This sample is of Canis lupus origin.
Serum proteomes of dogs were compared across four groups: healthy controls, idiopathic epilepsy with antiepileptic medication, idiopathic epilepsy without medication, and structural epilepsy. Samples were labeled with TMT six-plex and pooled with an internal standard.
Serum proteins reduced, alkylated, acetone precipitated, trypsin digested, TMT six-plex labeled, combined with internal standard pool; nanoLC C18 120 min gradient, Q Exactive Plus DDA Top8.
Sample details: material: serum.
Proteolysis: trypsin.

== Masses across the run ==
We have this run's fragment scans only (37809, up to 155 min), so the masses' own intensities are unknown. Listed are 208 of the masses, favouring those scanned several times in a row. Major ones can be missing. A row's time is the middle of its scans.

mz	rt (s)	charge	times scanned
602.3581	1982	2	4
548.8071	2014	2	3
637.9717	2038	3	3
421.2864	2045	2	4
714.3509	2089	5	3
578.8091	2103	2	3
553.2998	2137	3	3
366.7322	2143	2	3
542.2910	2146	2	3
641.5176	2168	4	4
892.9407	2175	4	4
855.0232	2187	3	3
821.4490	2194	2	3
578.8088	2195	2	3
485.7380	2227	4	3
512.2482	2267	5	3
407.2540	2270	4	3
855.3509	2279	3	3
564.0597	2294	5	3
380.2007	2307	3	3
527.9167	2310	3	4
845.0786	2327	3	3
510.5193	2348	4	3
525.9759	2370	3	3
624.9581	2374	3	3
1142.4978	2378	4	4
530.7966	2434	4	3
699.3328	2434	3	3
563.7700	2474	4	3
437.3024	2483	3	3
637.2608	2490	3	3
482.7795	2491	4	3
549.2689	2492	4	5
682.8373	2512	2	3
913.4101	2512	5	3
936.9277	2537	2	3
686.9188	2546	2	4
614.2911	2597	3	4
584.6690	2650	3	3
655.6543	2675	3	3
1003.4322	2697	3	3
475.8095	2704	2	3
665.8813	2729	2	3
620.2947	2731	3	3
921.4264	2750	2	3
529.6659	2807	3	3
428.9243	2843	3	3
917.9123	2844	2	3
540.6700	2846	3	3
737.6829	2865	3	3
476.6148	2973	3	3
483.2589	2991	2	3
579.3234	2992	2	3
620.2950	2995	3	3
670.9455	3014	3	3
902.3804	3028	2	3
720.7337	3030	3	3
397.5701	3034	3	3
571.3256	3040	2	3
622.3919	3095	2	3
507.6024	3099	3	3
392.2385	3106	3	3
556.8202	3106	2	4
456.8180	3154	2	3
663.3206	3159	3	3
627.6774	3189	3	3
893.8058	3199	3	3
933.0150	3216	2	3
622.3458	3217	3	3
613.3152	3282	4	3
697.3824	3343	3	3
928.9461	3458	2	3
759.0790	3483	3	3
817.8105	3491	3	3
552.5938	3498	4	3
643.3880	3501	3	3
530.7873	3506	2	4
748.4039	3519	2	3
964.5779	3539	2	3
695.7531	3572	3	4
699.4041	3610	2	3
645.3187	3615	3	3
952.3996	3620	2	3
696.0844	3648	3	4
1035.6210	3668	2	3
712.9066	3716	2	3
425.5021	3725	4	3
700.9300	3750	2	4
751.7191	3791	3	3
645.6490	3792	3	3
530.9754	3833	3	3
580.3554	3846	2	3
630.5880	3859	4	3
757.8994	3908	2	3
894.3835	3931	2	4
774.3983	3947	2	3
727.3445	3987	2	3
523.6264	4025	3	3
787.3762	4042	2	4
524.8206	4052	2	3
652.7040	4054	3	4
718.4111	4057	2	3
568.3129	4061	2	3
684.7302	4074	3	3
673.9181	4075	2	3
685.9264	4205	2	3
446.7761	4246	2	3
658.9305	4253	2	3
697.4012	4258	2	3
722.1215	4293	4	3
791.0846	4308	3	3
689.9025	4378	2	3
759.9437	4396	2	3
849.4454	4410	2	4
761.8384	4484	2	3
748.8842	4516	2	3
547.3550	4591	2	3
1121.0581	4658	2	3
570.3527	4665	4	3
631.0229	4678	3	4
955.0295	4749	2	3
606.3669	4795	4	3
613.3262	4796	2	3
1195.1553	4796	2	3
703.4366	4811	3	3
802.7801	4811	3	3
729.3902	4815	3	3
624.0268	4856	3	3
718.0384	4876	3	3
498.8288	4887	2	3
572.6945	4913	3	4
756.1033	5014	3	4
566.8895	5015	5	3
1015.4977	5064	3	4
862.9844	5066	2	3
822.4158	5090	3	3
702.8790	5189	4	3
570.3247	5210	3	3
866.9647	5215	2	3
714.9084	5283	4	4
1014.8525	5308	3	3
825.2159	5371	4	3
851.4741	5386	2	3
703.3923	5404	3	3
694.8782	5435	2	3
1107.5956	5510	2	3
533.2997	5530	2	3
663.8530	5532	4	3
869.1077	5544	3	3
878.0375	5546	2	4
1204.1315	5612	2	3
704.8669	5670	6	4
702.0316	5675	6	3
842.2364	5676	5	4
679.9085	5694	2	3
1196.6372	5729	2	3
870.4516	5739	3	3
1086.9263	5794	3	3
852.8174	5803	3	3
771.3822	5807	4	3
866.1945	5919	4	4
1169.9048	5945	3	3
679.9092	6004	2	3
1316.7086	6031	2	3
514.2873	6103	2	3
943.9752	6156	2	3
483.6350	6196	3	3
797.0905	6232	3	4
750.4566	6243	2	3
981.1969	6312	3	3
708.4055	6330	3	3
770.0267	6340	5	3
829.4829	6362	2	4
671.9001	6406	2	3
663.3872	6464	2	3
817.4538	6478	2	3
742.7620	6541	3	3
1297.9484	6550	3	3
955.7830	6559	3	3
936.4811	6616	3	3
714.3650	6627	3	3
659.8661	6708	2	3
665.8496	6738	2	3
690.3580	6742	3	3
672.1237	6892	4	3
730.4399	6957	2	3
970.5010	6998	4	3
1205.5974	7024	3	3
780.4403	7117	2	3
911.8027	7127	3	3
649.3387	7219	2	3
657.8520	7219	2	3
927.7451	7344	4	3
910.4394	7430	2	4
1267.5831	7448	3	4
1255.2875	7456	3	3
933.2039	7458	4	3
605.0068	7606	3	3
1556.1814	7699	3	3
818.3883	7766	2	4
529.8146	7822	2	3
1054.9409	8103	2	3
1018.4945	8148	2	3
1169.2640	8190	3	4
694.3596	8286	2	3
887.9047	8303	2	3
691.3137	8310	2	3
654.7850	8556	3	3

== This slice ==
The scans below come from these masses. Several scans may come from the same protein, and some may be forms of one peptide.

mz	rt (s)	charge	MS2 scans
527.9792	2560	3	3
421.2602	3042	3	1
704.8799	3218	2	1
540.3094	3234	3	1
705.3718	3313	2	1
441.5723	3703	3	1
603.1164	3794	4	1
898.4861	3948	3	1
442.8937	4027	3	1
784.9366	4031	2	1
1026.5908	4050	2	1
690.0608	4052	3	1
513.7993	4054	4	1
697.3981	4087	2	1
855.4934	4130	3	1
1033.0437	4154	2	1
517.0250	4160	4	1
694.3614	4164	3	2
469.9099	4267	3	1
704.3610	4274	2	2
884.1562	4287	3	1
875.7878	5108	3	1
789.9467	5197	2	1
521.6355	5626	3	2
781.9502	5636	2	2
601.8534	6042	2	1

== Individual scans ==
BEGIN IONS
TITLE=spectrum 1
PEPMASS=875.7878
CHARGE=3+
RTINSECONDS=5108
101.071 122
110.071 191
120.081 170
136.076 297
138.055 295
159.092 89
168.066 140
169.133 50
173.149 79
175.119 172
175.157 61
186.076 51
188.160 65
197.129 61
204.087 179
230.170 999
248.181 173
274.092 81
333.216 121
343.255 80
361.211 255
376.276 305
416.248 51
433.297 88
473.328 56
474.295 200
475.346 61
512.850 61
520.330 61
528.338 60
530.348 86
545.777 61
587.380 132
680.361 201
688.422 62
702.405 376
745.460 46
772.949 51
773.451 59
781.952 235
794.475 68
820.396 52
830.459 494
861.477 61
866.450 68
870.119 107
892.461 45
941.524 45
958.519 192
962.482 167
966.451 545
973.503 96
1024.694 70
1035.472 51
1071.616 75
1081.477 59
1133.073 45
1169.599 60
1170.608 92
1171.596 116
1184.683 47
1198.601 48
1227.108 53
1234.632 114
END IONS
Best match: (tmt)-MLLDQQLLFGRN(deam)GNDC(cam)SGK(tmt) (secure)
Explained peaks:
| m/z | ion |
|---|---|
| 101.07 | imm. Q |
| 120.08 | imm. F |
| 230.17 | tag ion |
| 333.22 | a_1 |
| 361.21 | b_1 |
| 376.28 | y_1 |
| 433.30 | y_2 |
| 474.30 | b_2 |
| 520.33 | y_3 |
| 587.38 | b_3 |
| 680.36 | y_4 |
| 702.41 | b_4 |
| 772.95 | b_11(2+) |
| 773.45 | b_11(2+) iso1 |
| 830.46 | b_5 |
| 870.12 | precursor-17(3+) |
| 958.52 | b_6 |
| 962.48 | y_15(2+) |
| 966.45 | y_7 |
| 973.50 | b_15(2+) |
| 1071.62 | b_7 |
| 1081.48 | y_8 |
| 1133.07 | y_18(2+) |
| 1184.68 | b_8 |

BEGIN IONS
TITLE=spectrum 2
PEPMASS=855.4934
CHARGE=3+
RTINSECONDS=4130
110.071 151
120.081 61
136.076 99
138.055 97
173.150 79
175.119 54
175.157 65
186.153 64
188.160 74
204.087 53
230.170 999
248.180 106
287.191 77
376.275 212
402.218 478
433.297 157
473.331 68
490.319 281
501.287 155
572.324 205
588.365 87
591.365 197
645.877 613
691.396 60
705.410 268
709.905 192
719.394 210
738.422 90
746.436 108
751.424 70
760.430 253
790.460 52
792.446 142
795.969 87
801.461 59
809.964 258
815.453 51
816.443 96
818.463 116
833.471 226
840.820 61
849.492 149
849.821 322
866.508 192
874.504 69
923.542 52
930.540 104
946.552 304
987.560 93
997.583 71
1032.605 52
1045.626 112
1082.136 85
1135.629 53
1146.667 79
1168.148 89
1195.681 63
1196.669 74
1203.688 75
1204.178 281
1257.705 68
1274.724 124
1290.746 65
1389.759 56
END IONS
Best match: (tmt)-GDVAFVK(tmt)DQTVLQNTGGK(tmt) (secure)
Explained peaks:
| m/z | ion |
|---|---|
| 120.08 | imm. F |
| 230.17 | tag ion |
| 287.19 | b_1 |
| 376.28 | y_1 |
| 402.22 | b_2 |
| 433.30 | y_2 |
| 490.32 | y_3 |
| 501.29 | b_3 |
| 572.32 | b_4 |
| 588.37 | b_7(2+) |
| 591.37 | y_4 |
| 645.88 | b_8(2+) |
| 691.40 | a_5 |
| 705.41 | y_5 |
| 709.91 | b_9(2+) |
| 719.39 | b_5 |
| 751.42 | b_10-18(2+) |
| 760.43 | b_10(2+) |
| 809.96 | b_11(2+) |
| 815.45 | y_6-18 |
| 816.44 | y_6-17 |
| 818.46 | b_6 |
| 833.47 | y_6 |
| 849.49 | precursor-18(3+) |
| 849.82 | precursor-17(3+) |
| 866.51 | b_12(2+) |
| 923.54 | y_13(2+) |
| 930.54 | b_13(2+) |
| 946.55 | y_7 |
| 987.56 | b_14(2+) |
| 1032.61 | y_15(2+) |
| 1045.63 | y_8 |
| 1082.14 | y_16(2+) |
| 1146.67 | y_9 |
| 1257.71 | y_10-17 |
| 1274.72 | y_10 |
| 1290.75 | b_8 |
| 1389.76 | y_11 |

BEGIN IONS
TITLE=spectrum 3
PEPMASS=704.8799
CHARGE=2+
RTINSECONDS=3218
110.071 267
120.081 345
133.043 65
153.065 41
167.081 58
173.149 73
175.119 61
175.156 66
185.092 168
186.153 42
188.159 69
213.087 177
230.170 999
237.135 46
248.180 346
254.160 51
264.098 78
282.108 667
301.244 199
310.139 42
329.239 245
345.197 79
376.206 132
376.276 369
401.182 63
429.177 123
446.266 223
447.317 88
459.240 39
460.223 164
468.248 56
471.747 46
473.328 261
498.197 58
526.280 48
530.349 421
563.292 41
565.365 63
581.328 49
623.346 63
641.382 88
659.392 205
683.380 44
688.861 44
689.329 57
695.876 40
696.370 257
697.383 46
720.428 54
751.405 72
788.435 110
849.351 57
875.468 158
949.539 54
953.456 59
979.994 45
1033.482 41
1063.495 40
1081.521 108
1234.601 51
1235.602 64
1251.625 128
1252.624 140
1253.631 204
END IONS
Best match: (tmt)-DDTQC(cam)LAK(tmt) (probable)
Explained peaks:
| m/z | ion |
|---|---|
| 133.04 | imm. C(cam) |
| 230.17 | tag ion |
| 345.20 | b_1 |
| 376.28 | y_1 |
| 447.32 | y_2 |
| 460.22 | b_2 |
| 689.33 | b_4 |
| 695.88 | precursor-18(2+) |
| 696.37 | precursor-17(2+) |
| 720.43 | y_4 |
| 949.54 | y_6 |
| 1033.48 | b_7 |

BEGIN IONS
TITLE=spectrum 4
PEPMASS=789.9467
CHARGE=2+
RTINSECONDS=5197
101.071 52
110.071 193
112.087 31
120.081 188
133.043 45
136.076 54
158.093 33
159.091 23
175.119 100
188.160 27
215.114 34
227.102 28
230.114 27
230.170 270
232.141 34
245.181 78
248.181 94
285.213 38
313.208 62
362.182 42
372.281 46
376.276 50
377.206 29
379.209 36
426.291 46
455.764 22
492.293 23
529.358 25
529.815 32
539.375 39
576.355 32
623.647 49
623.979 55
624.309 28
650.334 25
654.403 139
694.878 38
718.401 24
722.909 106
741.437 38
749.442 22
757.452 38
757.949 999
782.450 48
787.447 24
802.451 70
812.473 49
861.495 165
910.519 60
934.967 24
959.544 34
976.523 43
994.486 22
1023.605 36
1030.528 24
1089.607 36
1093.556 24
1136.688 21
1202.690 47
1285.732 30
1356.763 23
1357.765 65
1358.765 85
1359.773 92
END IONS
Best match: (tmt)-M(ox)LLDQQLLFGR (secure)
Explained peaks:
| m/z | ion |
|---|---|
| 101.07 | imm. Q |
| 112.09 | imm. R-17 |
| 120.08 | imm. F |
| 158.09 | y_1-17 |
| 175.12 | y_1 |
| 215.11 | y_2-17 |
| 230.17 | tag ion |
| 232.14 | y_2 |
| 362.18 | y_3-17 |
| 377.21 | b_1 |
| 379.21 | y_3 |
| 426.29 | b_2-64 |
| 492.29 | y_4 |
| 539.38 | b_3-64 |
| 654.40 | b_4-64 |
| 718.40 | b_4 |
| 757.95 | precursor-64(2+) |
| 861.50 | y_7 |
| 910.52 | b_6-64 |
| 976.52 | y_8 |
| 1023.61 | b_7-64 |
| 1089.61 | y_9 |
| 1136.69 | b_8-64 |
| 1202.69 | y_10 |

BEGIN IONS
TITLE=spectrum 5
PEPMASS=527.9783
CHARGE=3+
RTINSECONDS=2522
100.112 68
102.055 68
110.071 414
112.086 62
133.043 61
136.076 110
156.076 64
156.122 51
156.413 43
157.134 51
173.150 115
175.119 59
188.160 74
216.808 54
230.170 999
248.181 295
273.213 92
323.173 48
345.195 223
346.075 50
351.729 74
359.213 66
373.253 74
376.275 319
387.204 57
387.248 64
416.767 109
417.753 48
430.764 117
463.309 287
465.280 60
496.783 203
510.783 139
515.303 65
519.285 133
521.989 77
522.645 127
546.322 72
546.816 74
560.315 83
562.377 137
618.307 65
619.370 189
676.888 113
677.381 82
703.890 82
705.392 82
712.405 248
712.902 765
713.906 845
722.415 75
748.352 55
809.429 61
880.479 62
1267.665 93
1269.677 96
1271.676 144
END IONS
Best match: (tmt)-DK(tmt)ASC(cam)VSK(tmt) (secure)
Explained peaks:
| m/z | ion |
|---|---|
| 133.04 | imm. C(cam) |
| 230.17 | tag ion |
| 345.20 | b_1 |
| 351.73 | b_2(2+) |
| 376.28 | y_1 |
| 387.25 | b_3(2+) |
| 430.76 | b_4(2+) |
| 463.31 | y_2 |
| 510.78 | b_5(2+) |
| 560.32 | b_6(2+) |
| 562.38 | y_3 |
| 619.37 | y_7(2+) |
| 705.39 | y_4-17 |
| 722.42 | y_4 |
| 809.43 | y_5 |
| 880.48 | y_6 |

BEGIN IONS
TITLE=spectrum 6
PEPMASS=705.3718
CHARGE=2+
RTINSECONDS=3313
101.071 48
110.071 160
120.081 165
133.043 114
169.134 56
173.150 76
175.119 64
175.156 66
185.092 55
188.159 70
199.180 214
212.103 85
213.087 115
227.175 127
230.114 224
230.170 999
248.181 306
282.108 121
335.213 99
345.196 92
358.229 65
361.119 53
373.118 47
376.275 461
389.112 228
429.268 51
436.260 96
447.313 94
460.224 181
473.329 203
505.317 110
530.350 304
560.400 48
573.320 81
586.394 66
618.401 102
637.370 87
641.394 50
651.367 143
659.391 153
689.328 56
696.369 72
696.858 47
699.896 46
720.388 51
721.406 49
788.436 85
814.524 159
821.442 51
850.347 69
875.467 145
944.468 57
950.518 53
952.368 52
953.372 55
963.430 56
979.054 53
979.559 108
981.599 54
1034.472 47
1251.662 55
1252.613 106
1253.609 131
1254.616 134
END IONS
Compared with scan 3, the neutral mass is about 0.98 Da heavier. The peaks in common include scan 3's b_1, b_2, y_1 and y_2. Moved by the same mass: that scan's b_7 to 1034.47, y_6 to 950.52.
Best match: (tmt)-DDTQ(deam)C(cam)LAK(tmt) (probable)
Explained peaks:
| m/z | ion |
|---|---|
| 133.04 | imm. C(cam) |
| 230.17 | tag ion |
| 345.20 | b_1 |
| 376.28 | y_1 |
| 447.31 | y_2 |
| 460.22 | b_2 |
| 560.40 | y_3 |
| 696.37 | precursor-18(2+) |
| 696.86 | precursor-17(2+) |
| 850.35 | b_5 |
| 950.52 | y_6 |
| 963.43 | b_6 |
| 1034.47 | b_7 |

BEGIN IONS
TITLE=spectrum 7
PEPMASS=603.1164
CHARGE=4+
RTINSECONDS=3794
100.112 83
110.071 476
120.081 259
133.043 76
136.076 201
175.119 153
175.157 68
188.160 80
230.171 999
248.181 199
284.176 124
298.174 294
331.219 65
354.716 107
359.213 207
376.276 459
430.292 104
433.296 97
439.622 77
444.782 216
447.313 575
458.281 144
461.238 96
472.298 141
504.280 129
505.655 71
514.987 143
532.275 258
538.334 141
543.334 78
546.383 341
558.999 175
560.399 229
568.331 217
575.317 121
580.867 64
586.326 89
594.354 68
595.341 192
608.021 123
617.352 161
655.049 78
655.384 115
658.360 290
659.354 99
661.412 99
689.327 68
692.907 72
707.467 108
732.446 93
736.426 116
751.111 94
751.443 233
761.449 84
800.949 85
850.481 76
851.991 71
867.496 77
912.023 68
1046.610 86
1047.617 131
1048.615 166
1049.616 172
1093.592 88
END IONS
Best match: (tmt)-K(tmt)SVDK(tmt)APEC(cam)FLAK(tmt) (secure)
Explained peaks:
| m/z | ion |
|---|---|
| 120.08 | imm. F |
| 133.04 | imm. C(cam) |
| 230.17 | tag ion |
| 376.28 | y_1 |
| 439.62 | b_6(3+) |
| 444.78 | b_4(2+) |
| 447.31 | y_2 |
| 514.99 | b_8(3+) |
| 560.40 | y_3 |
| 568.33 | b_9(3+) |
| 617.35 | b_10(3+) |
| 655.05 | b_11(3+) |
| 655.38 | b_11(3+) iso1 |
| 707.47 | y_4 |
| 761.45 | y_9(2+) |
| 851.99 | b_9(2+) |
| 867.50 | y_5 |
| 1093.59 | y_7 |

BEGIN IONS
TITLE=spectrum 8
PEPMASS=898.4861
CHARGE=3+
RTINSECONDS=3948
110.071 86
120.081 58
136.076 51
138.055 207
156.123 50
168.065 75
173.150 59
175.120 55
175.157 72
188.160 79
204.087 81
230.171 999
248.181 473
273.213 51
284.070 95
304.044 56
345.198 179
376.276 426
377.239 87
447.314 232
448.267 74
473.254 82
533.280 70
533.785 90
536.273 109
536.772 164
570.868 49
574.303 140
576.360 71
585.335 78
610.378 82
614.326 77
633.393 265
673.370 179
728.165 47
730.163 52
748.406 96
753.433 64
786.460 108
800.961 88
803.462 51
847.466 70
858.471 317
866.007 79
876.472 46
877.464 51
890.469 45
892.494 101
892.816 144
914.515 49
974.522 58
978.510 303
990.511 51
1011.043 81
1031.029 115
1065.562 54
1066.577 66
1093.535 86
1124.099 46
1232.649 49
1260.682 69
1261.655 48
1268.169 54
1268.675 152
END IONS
Best match: (tmt)-DQTVLQNTGGK(tmt)N(deam)TEDWAK(tmt) (secure)
Explained peaks:
| m/z | ion |
|---|---|
| 230.17 | tag ion |
| 345.20 | b_1 |
| 376.28 | y_1 |
| 447.31 | y_2 |
| 473.25 | b_2 |
| 574.30 | b_3 |
| 633.39 | y_3 |
| 673.37 | b_4 |
| 786.46 | b_5 |
| 800.96 | b_11(2+) |
| 858.47 | b_12(2+) |
| 877.46 | y_5 |
| 890.47 | y_12(2+) |
| 892.82 | precursor-17(3+) |
| 914.52 | b_6 |
| 978.51 | y_6 |
| 1011.04 | y_14(2+) |
| 1031.03 | b_15(2+) |
| 1093.54 | y_7 |

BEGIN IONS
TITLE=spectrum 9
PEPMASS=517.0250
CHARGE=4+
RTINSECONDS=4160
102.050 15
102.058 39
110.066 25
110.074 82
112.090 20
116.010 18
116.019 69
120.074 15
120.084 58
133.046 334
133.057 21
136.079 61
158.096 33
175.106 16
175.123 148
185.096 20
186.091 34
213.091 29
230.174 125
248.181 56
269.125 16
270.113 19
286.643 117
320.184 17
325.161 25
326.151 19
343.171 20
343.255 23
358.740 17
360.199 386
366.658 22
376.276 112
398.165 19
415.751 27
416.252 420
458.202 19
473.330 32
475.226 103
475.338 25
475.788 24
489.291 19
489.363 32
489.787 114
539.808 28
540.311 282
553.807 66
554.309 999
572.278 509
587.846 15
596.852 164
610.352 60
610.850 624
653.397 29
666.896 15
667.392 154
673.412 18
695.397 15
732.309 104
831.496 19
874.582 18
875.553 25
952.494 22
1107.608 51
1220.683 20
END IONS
Best match: (tmt)-K(tmt)EDFELLC(cam)PDGQR (secure)
Explained peaks:
| m/z | ion |
|---|---|
| 286.64 | y_5(2+) |
| 343.17 | y_3-17 |
| 358.74 | b_2(2+) |
| 360.20 | y_3 |
| 366.66 | y_6(2+) |
| 398.17 | PDGQ internal |
| 416.25 | b_3(2+) |
| 458.20 | y_4-17 |
| 475.23 | y_4 |
| 489.79 | b_4(2+) |
| 554.31 | b_5(2+) |
| 572.28 | y_5 |
| 610.85 | b_6(2+) |
| 667.39 | b_7(2+) |
| 732.31 | y_6 |
| 831.50 | b_3 |
| 1107.61 | b_5 |
| 1220.68 | b_6 |

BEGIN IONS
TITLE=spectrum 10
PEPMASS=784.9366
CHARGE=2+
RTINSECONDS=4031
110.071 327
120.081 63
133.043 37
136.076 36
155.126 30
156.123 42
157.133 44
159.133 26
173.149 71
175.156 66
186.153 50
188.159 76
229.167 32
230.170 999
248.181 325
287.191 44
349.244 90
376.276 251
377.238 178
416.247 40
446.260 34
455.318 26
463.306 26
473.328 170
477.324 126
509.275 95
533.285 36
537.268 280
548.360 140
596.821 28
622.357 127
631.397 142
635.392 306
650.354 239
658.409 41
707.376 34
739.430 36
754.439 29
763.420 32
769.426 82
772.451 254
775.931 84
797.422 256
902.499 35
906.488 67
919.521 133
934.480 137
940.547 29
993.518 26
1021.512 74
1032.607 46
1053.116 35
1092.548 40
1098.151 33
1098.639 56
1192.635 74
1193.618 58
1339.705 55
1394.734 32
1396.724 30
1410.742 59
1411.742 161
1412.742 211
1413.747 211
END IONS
Best match: (tmt)-FC(cam)LFHSATK(tmt) (secure)
Explained peaks:
| m/z | ion |
|---|---|
| 110.07 | imm. H |
| 120.08 | imm. F |
| 133.04 | imm. C(cam) |
| 230.17 | tag ion |
| 349.24 | a_1 |
| 376.28 | y_1 |
| 377.24 | b_1 |
| 477.32 | y_2 |
| 509.28 | a_2 |
| 537.27 | b_2 |
| 548.36 | y_3 |
| 596.82 | y_8(2+) |
| 622.36 | a_3 |
| 635.39 | y_4 |
| 650.35 | b_3 |
| 754.44 | y_5-18 |
| 769.43 | a_4 |
| 772.45 | y_5 |
| 775.93 | precursor-18(2+) |
| 797.42 | b_4 |
| 902.50 | y_6-17 |
| 906.49 | a_5 |
| 919.52 | y_6 |
| 934.48 | b_5 |
| 993.52 | a_6 |
| 1021.51 | b_6 |
| 1032.61 | y_7 |
| 1092.55 | b_7 |
| 1192.64 | y_8 |

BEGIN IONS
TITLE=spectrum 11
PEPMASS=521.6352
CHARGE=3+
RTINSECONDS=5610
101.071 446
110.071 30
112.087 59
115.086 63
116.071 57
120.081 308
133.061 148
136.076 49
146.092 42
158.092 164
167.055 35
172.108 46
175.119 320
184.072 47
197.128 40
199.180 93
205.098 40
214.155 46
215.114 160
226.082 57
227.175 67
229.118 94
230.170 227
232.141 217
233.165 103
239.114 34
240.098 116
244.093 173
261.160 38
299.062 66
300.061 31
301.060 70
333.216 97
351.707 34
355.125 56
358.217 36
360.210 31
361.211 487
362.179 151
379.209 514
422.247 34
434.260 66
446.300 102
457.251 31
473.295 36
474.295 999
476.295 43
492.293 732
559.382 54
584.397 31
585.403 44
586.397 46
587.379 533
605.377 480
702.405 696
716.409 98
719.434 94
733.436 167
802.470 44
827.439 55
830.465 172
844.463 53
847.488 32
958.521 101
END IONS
Against scan 4, this peptide measures about 16.00 Da lighter. Shared peaks include that scan's y_1, y_2, y_3 and y_4. Shifted by that mass: that scan's b_1 to 361.21, b_4 to 702.41.
Best match: (tmt)-MLLDQQLLFGR (secure)
Explained peaks:
| m/z | ion |
|---|---|
| 101.07 | imm. Q |
| 112.09 | imm. R-17 |
| 120.08 | imm. F |
| 158.09 | y_1-17 |
| 175.12 | y_1 |
| 199.18 | LL-28 internal |
| 205.10 | FG internal |
| 215.11 | y_2-17 |
| 227.18 | LL internal |
| 229.12 | LD internal |
| 230.17 | tag ion |
| 232.14 | y_2 |
| 233.17 | LF-28 internal |
| 244.09 | DQ internal |
| 261.16 | LF internal |
| 333.22 | a_1 |
| 361.21 | b_1 |
| 362.18 | y_3-17 |
| 379.21 | y_3 |
| 446.30 | a_2 |
| 474.30 | b_2 |
| 492.29 | y_4 |
| 559.38 | a_3 |
| 587.38 | b_3 |
| 605.38 | y_5 |
| 702.41 | b_4 |
| 716.41 | y_6-17 |
| 733.44 | y_6 |
| 802.47 | a_5 |
| 830.47 | b_5 |
| 844.46 | y_7-17 |
| 958.52 | b_6 |

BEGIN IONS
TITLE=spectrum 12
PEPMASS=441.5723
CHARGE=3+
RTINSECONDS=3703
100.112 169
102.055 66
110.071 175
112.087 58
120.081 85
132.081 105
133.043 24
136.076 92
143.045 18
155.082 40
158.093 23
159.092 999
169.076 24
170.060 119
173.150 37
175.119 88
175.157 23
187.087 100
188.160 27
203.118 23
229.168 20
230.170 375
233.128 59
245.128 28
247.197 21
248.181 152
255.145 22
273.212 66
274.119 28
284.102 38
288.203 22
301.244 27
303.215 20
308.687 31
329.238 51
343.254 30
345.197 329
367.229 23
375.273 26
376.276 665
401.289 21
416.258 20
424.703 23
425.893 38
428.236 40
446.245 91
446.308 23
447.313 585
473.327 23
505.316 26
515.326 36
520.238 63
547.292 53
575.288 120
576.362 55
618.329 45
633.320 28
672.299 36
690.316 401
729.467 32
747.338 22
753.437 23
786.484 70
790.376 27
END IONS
Best match: (tmt)-N(deam)TEDWAK(tmt) (secure)
Explained peaks:
| m/z | ion |
|---|---|
| 102.06 | imm. E |
| 159.09 | imm. W |
| 230.17 | tag ion |
| 308.69 | y_3-17(2+) |
| 345.20 | b_1 |
| 376.28 | y_1 |
| 428.24 | b_2-18 |
| 446.25 | b_2 |
| 447.31 | y_2 |
| 547.29 | a_3 |
| 575.29 | b_3 |
| 672.30 | b_4-18 |
| 690.32 | b_4 |

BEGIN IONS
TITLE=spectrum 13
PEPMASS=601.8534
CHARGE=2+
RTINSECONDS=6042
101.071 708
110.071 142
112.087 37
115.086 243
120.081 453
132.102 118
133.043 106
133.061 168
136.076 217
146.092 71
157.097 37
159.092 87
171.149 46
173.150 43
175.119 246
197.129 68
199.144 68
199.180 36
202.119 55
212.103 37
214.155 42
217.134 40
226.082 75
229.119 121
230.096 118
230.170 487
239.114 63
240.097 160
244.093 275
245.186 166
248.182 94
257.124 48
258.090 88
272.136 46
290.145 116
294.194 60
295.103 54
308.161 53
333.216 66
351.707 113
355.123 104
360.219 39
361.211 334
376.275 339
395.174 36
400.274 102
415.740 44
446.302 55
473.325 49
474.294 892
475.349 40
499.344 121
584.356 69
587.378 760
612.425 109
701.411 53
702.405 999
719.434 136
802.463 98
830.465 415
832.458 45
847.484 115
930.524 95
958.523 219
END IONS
Compared with scan 11, the neutral mass is about 360.19 Da lighter. The peaks in common include that scan's b_1, b_2, b_3, b_4, b_5 and b_6. Shifted by that mass: scan 11's y_4 to 132.10 (y_1 here), y_5 to 245.19 (y_2 here).
Best match: (tmt)-MLLDQQLL (secure)
Explained peaks:
| m/z | ion |
|---|---|
| 101.07 | imm. Q |
| 132.10 | y_1 |
| 230.17 | tag ion |
| 245.19 | y_2 |
| 333.22 | a_1 |
| 361.21 | b_1 |
| 446.30 | a_2 |
| 474.29 | b_2 |
| 587.38 | b_3 |
| 702.41 | b_4 |
| 830.47 | b_5 |
| 930.52 | a_6 |
| 958.52 | b_6 |

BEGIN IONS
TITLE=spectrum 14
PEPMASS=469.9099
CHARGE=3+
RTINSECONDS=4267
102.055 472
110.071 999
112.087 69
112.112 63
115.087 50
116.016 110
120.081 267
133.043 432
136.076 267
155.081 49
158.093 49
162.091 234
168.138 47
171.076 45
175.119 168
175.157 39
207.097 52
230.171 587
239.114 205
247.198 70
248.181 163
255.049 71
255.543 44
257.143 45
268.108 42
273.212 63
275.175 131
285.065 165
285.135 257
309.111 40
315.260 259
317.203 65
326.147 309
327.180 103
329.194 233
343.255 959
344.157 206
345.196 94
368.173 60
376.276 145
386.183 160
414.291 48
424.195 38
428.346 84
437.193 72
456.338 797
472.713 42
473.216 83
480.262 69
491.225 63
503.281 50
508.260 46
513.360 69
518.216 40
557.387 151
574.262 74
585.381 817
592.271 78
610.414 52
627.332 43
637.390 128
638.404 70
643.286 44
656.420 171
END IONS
Best match: (tmt)-LLEAC(cam)TFHTS (secure)
Explained peaks:
| m/z | ion |
|---|---|
| 102.06 | imm. E |
| 110.07 | imm. H |
| 120.08 | imm. F |
| 133.04 | imm. C(cam) |
| 207.10 | y_2 |
| 230.17 | tag ion |
| 239.11 | HT internal |
| 285.14 | FH internal |
| 315.26 | a_1 |
| 326.15 | y_3-18 |
| 343.26 | b_1 |
| 344.16 | y_3 |
| 368.17 | TFH-18 internal |
| 386.18 | TFH internal |
| 428.35 | a_2 |
| 456.34 | b_2 |
| 473.22 | y_4-18 |
| 491.23 | y_4 |
| 557.39 | a_3 |
| 574.26 | y_5-18 |
| 585.38 | b_3 |
| 592.27 | y_5 |
| 638.40 | b_4-18 |
| 656.42 | b_4 |

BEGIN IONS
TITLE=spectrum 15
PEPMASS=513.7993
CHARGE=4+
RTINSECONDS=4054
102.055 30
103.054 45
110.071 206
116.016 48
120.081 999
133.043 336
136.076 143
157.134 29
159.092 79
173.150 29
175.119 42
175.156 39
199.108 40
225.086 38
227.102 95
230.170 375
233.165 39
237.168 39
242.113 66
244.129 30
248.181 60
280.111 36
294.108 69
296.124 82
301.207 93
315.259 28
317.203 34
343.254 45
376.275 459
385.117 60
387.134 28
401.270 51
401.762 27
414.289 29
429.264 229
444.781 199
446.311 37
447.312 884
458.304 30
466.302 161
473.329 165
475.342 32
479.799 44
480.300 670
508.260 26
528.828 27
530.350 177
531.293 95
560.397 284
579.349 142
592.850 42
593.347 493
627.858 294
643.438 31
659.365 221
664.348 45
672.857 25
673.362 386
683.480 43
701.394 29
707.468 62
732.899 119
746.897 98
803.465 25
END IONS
Against scan 7, the neutral mass is about 357.27 Da lighter. Shared peaks include scan 7's y_1, y_2, y_3 and y_4. Moved by the same mass, divided by the ion's charge: that scan's b_9(2+) to 673.36 (b_8(2+) here).
Best match: (tmt)-SVDK(tmt)APEC(cam)FLAK(tmt) (secure)
Explained peaks:
| m/z | ion |
|---|---|
| 102.06 | imm. E |
| 120.08 | imm. F |
| 133.04 | imm. C(cam) |
| 199.11 | PE-28 internal |
| 227.10 | PE internal |
| 230.17 | tag ion |
| 317.20 | b_1 |
| 376.28 | y_1 |
| 387.13 | PEC(cam) internal |
| 444.78 | b_4(2+) |
| 447.31 | y_2 |
| 480.30 | b_5(2+) |
| 528.83 | b_6(2+) |
| 531.29 | b_3 |
| 560.40 | y_3 |
| 593.35 | b_7(2+) |
| 673.36 | b_8(2+) |
| 707.47 | y_4 |
| 746.90 | b_9(2+) |

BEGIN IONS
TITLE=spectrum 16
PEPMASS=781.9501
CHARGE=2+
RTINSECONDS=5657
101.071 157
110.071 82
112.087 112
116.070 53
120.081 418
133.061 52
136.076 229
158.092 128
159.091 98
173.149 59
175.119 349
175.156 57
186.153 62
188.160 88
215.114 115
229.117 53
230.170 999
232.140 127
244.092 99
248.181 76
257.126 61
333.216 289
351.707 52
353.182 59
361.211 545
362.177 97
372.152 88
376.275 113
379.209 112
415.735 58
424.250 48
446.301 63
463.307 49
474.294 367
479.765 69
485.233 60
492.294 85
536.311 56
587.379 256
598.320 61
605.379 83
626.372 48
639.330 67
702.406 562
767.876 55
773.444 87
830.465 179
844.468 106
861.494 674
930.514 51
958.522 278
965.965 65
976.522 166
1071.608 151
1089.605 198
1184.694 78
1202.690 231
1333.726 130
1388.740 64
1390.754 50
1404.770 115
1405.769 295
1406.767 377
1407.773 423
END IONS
Same neutral mass as scan 11, in a different charge state. The peaks in common include that scan's b_4, b_5, b_6, y_1, y_2, y_3, y_4 and y_5.
Best match: (tmt)-MLLDQQLLFGR (secure)
Explained peaks:
| m/z | ion |
|---|---|
| 101.07 | imm. Q |
| 112.09 | imm. R-17 |
| 120.08 | imm. F |
| 158.09 | y_1-17 |
| 175.12 | y_1 |
| 215.11 | y_2-17 |
| 229.12 | LD internal |
| 230.17 | tag ion |
| 232.14 | y_2 |
| 244.09 | DQ internal |
| 257.13 | QQ internal |
| 333.22 | a_1 |
| 361.21 | b_1 |
| 372.15 | DQQ internal |
| 379.21 | y_3 |
| 446.30 | a_2 |
| 474.29 | b_2 |
| 485.23 | LDQQ internal |
| 492.29 | y_4 |
| 587.38 | b_3 |
| 605.38 | y_5 |
| 702.41 | b_4 |
| 773.44 | precursor-17(2+) |
| 830.47 | b_5 |
| 844.47 | y_7-17 |
| 861.49 | y_7 |
| 958.52 | b_6 |
| 976.52 | y_8 |
| 1071.61 | b_7 |
| 1089.61 | y_9 |
| 1184.69 | b_8 |
| 1202.69 | y_10 |

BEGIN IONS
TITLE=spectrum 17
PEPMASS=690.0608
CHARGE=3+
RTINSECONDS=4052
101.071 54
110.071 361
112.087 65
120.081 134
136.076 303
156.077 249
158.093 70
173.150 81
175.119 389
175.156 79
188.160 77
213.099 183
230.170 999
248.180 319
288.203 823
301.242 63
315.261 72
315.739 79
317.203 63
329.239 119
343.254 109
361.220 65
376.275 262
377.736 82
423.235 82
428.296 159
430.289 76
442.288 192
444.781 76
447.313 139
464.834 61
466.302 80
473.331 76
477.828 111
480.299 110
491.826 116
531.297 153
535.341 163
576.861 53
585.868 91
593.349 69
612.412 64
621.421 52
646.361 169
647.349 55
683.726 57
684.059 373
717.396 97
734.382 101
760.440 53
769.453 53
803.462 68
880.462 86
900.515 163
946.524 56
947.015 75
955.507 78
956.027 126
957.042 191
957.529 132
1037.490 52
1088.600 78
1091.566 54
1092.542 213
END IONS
Compared with scan 15, the neutral mass is about 15.99 Da heavier. Recurring here: that scan's b_1, b_3, b_4(2+), b_5(2+), y_1 and y_2.
Best match: (tmt)-SVDK(tmt)AP(ox)EC(cam)FLAK(tmt) (uncertain)
Explained peaks:
| m/z | ion |
|---|---|
| 120.08 | imm. F |
| 230.17 | tag ion |
| 317.20 | b_1 |
| 376.28 | y_1 |
| 430.29 | y_2-17 |
| 444.78 | b_4(2+) |
| 447.31 | y_2 |
| 480.30 | b_5(2+) |
| 531.30 | b_3 |
| 684.06 | precursor-18(3+) |
| 760.44 | y_9-18(2+) |
| 1091.57 | y_7-18 |

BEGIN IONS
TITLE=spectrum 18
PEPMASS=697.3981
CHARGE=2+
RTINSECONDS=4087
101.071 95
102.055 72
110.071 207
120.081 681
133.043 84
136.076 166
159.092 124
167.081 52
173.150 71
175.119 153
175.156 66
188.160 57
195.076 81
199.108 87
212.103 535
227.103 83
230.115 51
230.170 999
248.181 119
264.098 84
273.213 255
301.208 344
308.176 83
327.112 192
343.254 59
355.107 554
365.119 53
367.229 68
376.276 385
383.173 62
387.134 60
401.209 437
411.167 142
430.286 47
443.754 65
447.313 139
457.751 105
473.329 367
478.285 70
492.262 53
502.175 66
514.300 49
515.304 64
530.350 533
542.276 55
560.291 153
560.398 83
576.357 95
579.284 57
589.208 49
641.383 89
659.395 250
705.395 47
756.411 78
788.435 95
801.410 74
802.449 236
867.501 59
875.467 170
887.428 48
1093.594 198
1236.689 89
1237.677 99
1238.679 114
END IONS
Compared with scan 15, this peptide measures about 658.39 Da lighter. Shared peaks include that scan's y_1, y_2 and y_3.
Best match: (tmt)-APEC(cam)FLAK(tmt) (secure)
Explained peaks:
| m/z | ion |
|---|---|
| 102.06 | imm. E |
| 120.08 | imm. F |
| 133.04 | imm. C(cam) |
| 230.17 | tag ion |
| 273.21 | a_1 |
| 301.21 | b_1 |
| 376.28 | y_1 |
| 387.13 | PEC(cam) internal |
| 430.29 | y_2-17 |
| 447.31 | y_2 |
| 560.40 | y_3 |
| 867.50 | y_5 |
| 1093.59 | y_7 |

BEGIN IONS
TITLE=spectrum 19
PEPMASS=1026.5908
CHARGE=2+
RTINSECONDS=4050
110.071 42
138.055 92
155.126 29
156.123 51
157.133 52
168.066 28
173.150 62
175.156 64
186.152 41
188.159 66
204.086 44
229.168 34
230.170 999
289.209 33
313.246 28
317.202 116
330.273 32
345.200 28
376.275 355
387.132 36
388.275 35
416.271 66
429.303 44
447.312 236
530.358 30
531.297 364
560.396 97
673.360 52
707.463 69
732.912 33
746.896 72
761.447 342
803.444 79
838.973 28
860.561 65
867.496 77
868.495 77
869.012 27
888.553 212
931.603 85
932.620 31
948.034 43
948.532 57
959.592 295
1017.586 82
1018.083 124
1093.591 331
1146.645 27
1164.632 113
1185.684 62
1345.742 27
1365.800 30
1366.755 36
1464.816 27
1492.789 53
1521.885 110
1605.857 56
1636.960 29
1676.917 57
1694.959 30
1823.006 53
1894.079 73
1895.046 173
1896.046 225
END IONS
The same neutral mass as scan 15, in a different charge state and at about the same time. Shared peaks include that scan's b_1, b_3, b_8(2+), b_9(2+), y_1, y_2, y_3 and y_4.
Best match: (tmt)-SVDK(tmt)APEC(cam)FLAK(tmt) (secure)
Explained peaks:
| m/z | ion |
|---|---|
| 230.17 | tag ion |
| 289.21 | a_1 |
| 317.20 | b_1 |
| 376.28 | y_1 |
| 387.13 | PEC(cam) internal |
| 388.28 | a_2 |
| 416.27 | b_2 |
| 429.30 | y_2-18 |
| 447.31 | y_2 |
| 531.30 | b_3 |
| 560.40 | y_3 |
| 673.36 | b_8(2+) |
| 707.46 | y_4 |
| 746.90 | b_9(2+) |
| 761.45 | y_9(2+) |
| 803.44 | b_10(2+) |
| 860.56 | a_4 |
| 867.50 | y_5 |
| 868.50 | y_11(2+) |
| 888.55 | b_4 |
| 931.60 | a_5 |
| 959.59 | b_5 |
| 1017.59 | precursor-18(2+) |
| 1018.08 | precursor-17(2+) |
| 1093.59 | y_7 |
| 1164.63 | y_8 |
| 1185.68 | b_7 |
| 1492.79 | b_9 |
| 1521.89 | y_9 |
| 1605.86 | b_10 |
| 1676.92 | b_11 |

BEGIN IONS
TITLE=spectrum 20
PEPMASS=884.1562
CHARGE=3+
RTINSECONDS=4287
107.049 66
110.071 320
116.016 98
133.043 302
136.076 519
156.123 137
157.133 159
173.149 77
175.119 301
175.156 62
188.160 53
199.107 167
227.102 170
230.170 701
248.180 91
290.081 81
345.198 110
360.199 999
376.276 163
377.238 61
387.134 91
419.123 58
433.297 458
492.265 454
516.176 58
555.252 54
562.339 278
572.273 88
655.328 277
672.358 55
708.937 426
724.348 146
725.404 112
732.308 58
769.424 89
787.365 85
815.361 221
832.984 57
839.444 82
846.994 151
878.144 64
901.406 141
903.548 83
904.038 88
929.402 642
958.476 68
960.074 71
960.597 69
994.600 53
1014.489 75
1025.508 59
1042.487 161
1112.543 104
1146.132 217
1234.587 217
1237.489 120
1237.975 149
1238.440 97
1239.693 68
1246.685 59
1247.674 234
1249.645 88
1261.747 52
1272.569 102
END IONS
Relative to scan 9, this peptide measures about 585.38 Da heavier. Shared peaks include that scan's y_3, y_5 and y_6. Shifted by that mass, divided by the ion's charge: scan 9's b_3(2+) to 708.94 (b_6(2+) here), b_5(2+) to 846.99 (b_8(2+) here), b_7(2+) to 960.07 (b_10(2+) here).
Best match: (tmt)-DLK(tmt)K(tmt)EDFELLC(cam)PDGQR (secure)
Explained peaks:
| m/z | ion |
|---|---|
| 133.04 | imm. C(cam) |
| 175.12 | y_1 |
| 230.17 | tag ion |
| 345.20 | b_1 |
| 360.20 | y_3 |
| 555.25 | y_5-17 |
| 572.27 | y_5 |
| 708.94 | b_6(2+) |
| 732.31 | y_6 |
| 769.42 | y_15(3+) |
| 846.99 | b_8(2+) |
| 878.14 | precursor-18(3+) |
| 958.48 | y_8 |
| 960.07 | b_10(2+) |
| 1146.13 | b_13(2+) |
| 1234.59 | y_10 |

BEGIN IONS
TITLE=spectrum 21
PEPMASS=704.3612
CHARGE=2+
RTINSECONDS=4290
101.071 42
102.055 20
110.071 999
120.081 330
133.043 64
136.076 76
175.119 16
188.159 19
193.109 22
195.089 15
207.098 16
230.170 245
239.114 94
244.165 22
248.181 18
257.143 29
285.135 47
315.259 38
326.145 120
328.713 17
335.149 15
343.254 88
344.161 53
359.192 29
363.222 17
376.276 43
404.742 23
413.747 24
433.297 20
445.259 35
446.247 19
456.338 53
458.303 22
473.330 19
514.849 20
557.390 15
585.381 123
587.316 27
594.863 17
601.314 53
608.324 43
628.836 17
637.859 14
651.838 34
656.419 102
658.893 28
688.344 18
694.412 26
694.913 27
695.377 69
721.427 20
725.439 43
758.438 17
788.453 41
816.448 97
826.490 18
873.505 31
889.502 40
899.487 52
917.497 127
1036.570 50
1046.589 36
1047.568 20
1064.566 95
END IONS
The same neutral mass as scan 14, in a different charge state and at about the same time. Shared peaks include that scan's b_1, b_2, b_3, b_4 and y_2.
Best match: (tmt)-LLEAC(cam)TFHTS (secure)
Explained peaks:
| m/z | ion |
|---|---|
| 102.06 | imm. E |
| 110.07 | imm. H |
| 120.08 | imm. F |
| 133.04 | imm. C(cam) |
| 207.10 | y_2 |
| 230.17 | tag ion |
| 239.11 | HT internal |
| 285.14 | FH internal |
| 315.26 | a_1 |
| 326.15 | y_3-18 |
| 343.25 | b_1 |
| 456.34 | b_2 |
| 557.39 | a_3 |
| 585.38 | b_3 |
| 601.31 | b_8(2+) |
| 651.84 | b_9(2+) |
| 656.42 | b_4 |
| 788.45 | a_5 |
| 816.45 | b_5 |
| 889.50 | a_6 |
| 899.49 | b_6-18 |
| 917.50 | b_6 |
| 1036.57 | a_7 |
| 1064.57 | b_7 |

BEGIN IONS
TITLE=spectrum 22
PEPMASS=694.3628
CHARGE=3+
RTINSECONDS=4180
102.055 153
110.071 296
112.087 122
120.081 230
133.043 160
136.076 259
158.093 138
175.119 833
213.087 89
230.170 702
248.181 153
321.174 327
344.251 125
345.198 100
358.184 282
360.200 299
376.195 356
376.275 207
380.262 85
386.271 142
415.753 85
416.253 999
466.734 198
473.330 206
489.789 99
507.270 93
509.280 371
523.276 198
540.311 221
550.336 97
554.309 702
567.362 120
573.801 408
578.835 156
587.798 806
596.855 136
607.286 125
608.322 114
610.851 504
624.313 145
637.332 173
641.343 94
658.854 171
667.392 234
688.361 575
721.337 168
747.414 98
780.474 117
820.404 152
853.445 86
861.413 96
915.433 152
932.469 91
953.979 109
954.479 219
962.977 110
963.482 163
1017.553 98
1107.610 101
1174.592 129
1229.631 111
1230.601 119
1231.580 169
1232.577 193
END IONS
Best match: (tmt)-K(tmt)EDFELLC(cam)P(ox)DGQR (uncertain)
Explained peaks:
| m/z | ion |
|---|---|
| 102.06 | imm. E |
| 112.09 | imm. R-17 |
| 120.08 | imm. F |
| 133.04 | imm. C(cam) |
| 158.09 | y_1-17 |
| 175.12 | y_1 |
| 230.17 | tag ion |
| 360.20 | y_3 |
| 416.25 | b_3(2+) |
| 489.79 | b_4(2+) |
| 554.31 | b_5(2+) |
| 610.85 | b_6(2+) |
| 667.39 | b_7(2+) |
| 688.36 | precursor-18(3+) |
| 747.41 | b_8(2+) |
| 953.98 | b_12(2+) |
| 954.48 | b_12(2+) iso1 |
| 1107.61 | b_5 |
| 1232.58 | y_10-18 |

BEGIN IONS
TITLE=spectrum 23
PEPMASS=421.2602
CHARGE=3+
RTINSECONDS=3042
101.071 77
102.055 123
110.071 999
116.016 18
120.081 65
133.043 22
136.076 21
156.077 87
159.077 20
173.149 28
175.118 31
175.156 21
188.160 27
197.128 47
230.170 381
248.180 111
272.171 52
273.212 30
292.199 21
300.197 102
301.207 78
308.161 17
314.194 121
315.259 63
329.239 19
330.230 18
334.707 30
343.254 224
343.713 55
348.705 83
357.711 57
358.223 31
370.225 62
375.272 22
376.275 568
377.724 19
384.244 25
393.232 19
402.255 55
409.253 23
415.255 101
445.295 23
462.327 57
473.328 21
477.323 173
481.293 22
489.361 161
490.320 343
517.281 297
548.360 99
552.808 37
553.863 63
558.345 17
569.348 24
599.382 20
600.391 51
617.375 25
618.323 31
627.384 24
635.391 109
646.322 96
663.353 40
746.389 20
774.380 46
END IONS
Against scan 10, this peptide measures about 307.10 Da lighter. Shared peaks include scan 10's y_1, y_2, y_3 and y_4. Moved by the same mass: scan 10's b_3 to 343.25 (b_1 here), b_4 to 490.32 (b_2 here), b_5 to 627.38 (b_3 here).
Best match: (tmt)-LFHSATK(tmt) (secure)
Explained peaks:
| m/z | ion |
|---|---|
| 110.07 | imm. H |
| 120.08 | imm. F |
| 159.08 | SA internal |
| 230.17 | tag ion |
| 314.19 | b_3(2+) |
| 315.26 | a_1 |
| 343.25 | b_1 |
| 348.71 | b_4-18(2+) |
| 357.71 | b_4(2+) |
| 376.28 | y_1 |
| 377.72 | y_5-18(2+) |
| 393.23 | b_5(2+) |
| 415.26 | precursor-18(3+) |
| 462.33 | a_2 |
| 477.32 | y_2 |
| 490.32 | b_2 |
| 548.36 | y_3 |
| 599.38 | a_3 |
| 617.38 | y_4-18 |
| 627.38 | b_3 |
| 635.39 | y_4 |

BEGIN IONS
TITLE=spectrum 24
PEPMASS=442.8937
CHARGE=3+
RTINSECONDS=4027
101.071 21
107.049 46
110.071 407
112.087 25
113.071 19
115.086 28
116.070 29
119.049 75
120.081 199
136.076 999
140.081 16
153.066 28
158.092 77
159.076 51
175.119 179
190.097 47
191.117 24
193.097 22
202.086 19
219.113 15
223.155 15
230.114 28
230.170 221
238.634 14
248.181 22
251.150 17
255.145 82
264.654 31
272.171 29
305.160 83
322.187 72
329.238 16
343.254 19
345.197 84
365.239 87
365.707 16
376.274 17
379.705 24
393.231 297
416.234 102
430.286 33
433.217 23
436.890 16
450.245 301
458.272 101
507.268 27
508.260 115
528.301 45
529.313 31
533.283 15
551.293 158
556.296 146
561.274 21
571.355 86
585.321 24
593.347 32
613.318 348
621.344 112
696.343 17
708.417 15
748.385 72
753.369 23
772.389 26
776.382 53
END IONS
Best match: (tmt)-YYGYTGAFR (secure)
Explained peaks:
| m/z | ion |
|---|---|
| 112.09 | imm. R-17 |
| 120.08 | imm. F |
| 136.08 | imm. Y |
| 158.09 | y_1-17 |
| 159.08 | TG internal |
| 175.12 | y_1 |
| 191.12 | AF-28 internal |
| 219.11 | AF internal |
| 230.11 | TGA internal |
| 230.17 | tag ion |
| 305.16 | y_2-17 |
| 322.19 | y_2 |
| 365.24 | a_1 |
| 393.23 | b_1 |
| 433.22 | y_4-17 |
| 436.89 | precursor-18(3+) |
| 450.25 | y_4 |
| 528.30 | a_2 |
| 533.28 | y_5-18 |
| 551.29 | y_5 |
| 556.30 | b_2 |
| 585.32 | a_3 |
| 613.32 | b_3 |
| 696.34 | y_6-18 |
| 748.39 | a_4 |
| 753.37 | y_7-18 |
| 776.38 | b_4 |

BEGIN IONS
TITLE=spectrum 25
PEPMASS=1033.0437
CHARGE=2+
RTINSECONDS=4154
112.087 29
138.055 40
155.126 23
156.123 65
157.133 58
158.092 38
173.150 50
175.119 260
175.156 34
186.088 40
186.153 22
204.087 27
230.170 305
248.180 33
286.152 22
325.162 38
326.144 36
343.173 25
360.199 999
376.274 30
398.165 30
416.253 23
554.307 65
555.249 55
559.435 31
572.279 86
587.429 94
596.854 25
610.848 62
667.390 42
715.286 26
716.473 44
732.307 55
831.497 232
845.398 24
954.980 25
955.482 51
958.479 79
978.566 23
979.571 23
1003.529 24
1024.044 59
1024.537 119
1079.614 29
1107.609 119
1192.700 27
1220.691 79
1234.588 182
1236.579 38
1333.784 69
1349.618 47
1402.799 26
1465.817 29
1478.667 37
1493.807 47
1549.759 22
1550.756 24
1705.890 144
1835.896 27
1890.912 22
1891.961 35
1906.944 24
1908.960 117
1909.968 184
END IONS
Same neutral mass as scan 9, in a different charge state and at about the same time. Shared peaks include that scan's b_3, b_5, b_6, b_6(2+), b_7(2+), y_3, y_5 and y_6.
Best match: (tmt)-K(tmt)EDFELLC(cam)PDGQR (secure)
Explained peaks:
| m/z | ion |
|---|---|
| 112.09 | imm. R-17 |
| 158.09 | y_1-17 |
| 175.12 | y_1 |
| 186.09 | GQ internal |
| 230.17 | tag ion |
| 286.15 | y_2-17 |
| 343.17 | y_3-17 |
| 360.20 | y_3 |
| 398.17 | PDGQ internal |
| 555.25 | y_5-17 |
| 559.44 | a_1 |
| 572.28 | y_5 |
| 587.43 | b_1 |
| 610.85 | b_6(2+) |
| 667.39 | b_7(2+) |
| 715.29 | y_6-17 |
| 716.47 | b_2 |
| 732.31 | y_6 |
| 831.50 | b_3 |
| 845.40 | y_7 |
| 958.48 | y_8 |
| 978.57 | b_4 |
| 979.57 | b_4 iso1 |
| 1024.04 | precursor-18(2+) |
| 1024.54 | precursor-17(2+) |
| 1079.61 | a_5 |
| 1107.61 | b_5 |
| 1192.70 | a_6 |
| 1220.69 | b_6 |
| 1234.59 | y_10 |
| 1333.78 | b_7 |
| 1349.62 | y_11 |
| 1465.82 | a_8 |
| 1478.67 | y_12 |
| 1493.81 | b_8 |
| 1705.89 | b_10 |

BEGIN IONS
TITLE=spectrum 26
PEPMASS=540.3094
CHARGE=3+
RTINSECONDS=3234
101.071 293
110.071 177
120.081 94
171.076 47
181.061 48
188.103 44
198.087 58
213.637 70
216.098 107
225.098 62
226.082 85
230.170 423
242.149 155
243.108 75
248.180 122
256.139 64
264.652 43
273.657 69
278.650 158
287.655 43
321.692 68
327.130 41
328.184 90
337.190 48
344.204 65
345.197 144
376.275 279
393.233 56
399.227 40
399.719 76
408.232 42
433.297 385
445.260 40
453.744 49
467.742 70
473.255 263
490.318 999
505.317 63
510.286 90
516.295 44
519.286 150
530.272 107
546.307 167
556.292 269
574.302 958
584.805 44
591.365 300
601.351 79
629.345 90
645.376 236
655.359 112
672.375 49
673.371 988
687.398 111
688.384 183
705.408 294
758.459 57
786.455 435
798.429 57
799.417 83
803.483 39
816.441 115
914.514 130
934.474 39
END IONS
Compared with scan 2, this peptide measures about 945.55 Da lighter. The peaks in common include that scan's y_1, y_2, y_3, y_4 and y_5. Moved by the same mass: that scan's b_8 to 345.20 (b_1 here).
Best match: (tmt)-DQTVLQNTGGK(tmt) (secure)
Explained peaks:
| m/z | ion |
|---|---|
| 101.07 | imm. Q |
| 188.10 | NT-28 internal |
| 198.09 | NT-18 internal |
| 216.10 | NT internal |
| 230.17 | tag ion |
| 242.15 | LQ internal |
| 243.11 | QN internal |
| 344.20 | y_5-18(2+) |
| 345.20 | b_1 |
| 376.28 | y_1 |
| 408.23 | y_6-18(2+) |
| 433.30 | y_2 |
| 445.26 | a_2 |
| 473.26 | b_2 |
| 490.32 | y_3 |
| 546.31 | a_3 |
| 556.29 | b_3-18 |
| 574.30 | b_3 |
| 591.37 | y_4 |
| 645.38 | a_4 |
| 655.36 | b_4-18 |
| 673.37 | b_4 |
| 687.40 | y_5-18 |
| 688.38 | y_5-17 |
| 705.41 | y_5 |
| 758.46 | a_5 |
| 786.46 | b_5 |
| 816.44 | y_6-17 |
| 914.51 | b_6 |

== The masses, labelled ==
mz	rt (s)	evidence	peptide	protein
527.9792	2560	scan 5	(tmt)-DK(tmt)ASC(cam)VSK(tmt)	INHCA
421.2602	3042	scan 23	(tmt)-LFHSATK(tmt)	INHCA
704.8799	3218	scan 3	(tmt)-DDTQC(cam)LAK(tmt)	INHCA
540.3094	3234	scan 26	(tmt)-DQTVLQNTGGK(tmt)	INHCA
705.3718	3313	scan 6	(tmt)-DDTQ(deam)C(cam)LAK(tmt)	INHCA
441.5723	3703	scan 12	(tmt)-N(deam)TEDWAK(tmt)	INHCA
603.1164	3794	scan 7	(tmt)-K(tmt)SVDK(tmt)APEC(cam)FLAK(tmt)	INHCA
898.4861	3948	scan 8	(tmt)-DQTVLQNTGGK(tmt)N(deam)TEDWAK(tmt)	INHCA
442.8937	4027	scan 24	(tmt)-YYGYTGAFR	INHCA
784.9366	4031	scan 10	(tmt)-FC(cam)LFHSATK(tmt)	INHCA
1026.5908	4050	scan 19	(tmt)-SVDK(tmt)APEC(cam)FLAK(tmt)	INHCA
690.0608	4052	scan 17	(tmt)-SVDK(tmt)AP(ox)EC(cam)FLAK(tmt) (uncertain)	INHCA, if the peptide is right
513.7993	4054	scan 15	(tmt)-SVDK(tmt)APEC(cam)FLAK(tmt)	INHCA
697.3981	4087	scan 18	(tmt)-APEC(cam)FLAK(tmt)	INHCA
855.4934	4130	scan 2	(tmt)-GDVAFVK(tmt)DQTVLQNTGGK(tmt)	INHCA
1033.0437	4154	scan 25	(tmt)-K(tmt)EDFELLC(cam)PDGQR	INHCA
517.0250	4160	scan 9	(tmt)-K(tmt)EDFELLC(cam)PDGQR	INHCA
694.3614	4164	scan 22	(tmt)-K(tmt)EDFELLC(cam)P(ox)DGQR (only a guess)	INHCA, if the peptide is right
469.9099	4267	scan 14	(tmt)-LLEAC(cam)TFHTS	INHCA
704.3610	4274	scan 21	(tmt)-LLEAC(cam)TFHTS	INHCA
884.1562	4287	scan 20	(tmt)-DLK(tmt)K(tmt)EDFELLC(cam)PDGQR	INHCA
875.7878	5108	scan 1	(tmt)-MLLDQQLLFGRN(deam)GNDC(cam)SGK(tmt)	INHCA
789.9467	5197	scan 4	(tmt)-M(ox)LLDQQLLFGR	INHCA
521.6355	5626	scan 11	(tmt)-MLLDQQLLFGR	INHCA
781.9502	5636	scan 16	(tmt)-MLLDQQLLFGR	INHCA
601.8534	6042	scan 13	(tmt)-MLLDQQLL	INHCA

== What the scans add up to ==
- Scans 1, 2, 3, 4, 5, 6, 7, 8, 9, 10, 11, 12, 13, 14, 15, 16, 18, 19, 20, 21, 23, 24, 25 and 26: 18 peptides of Serotransferrin (INHCA, A0A8C0TKF4). These scans cover residues 591-599, 605-658, 669-704, 710-717 and 747-756 of its 756 residues. Scans 17 and 22 may belong here too.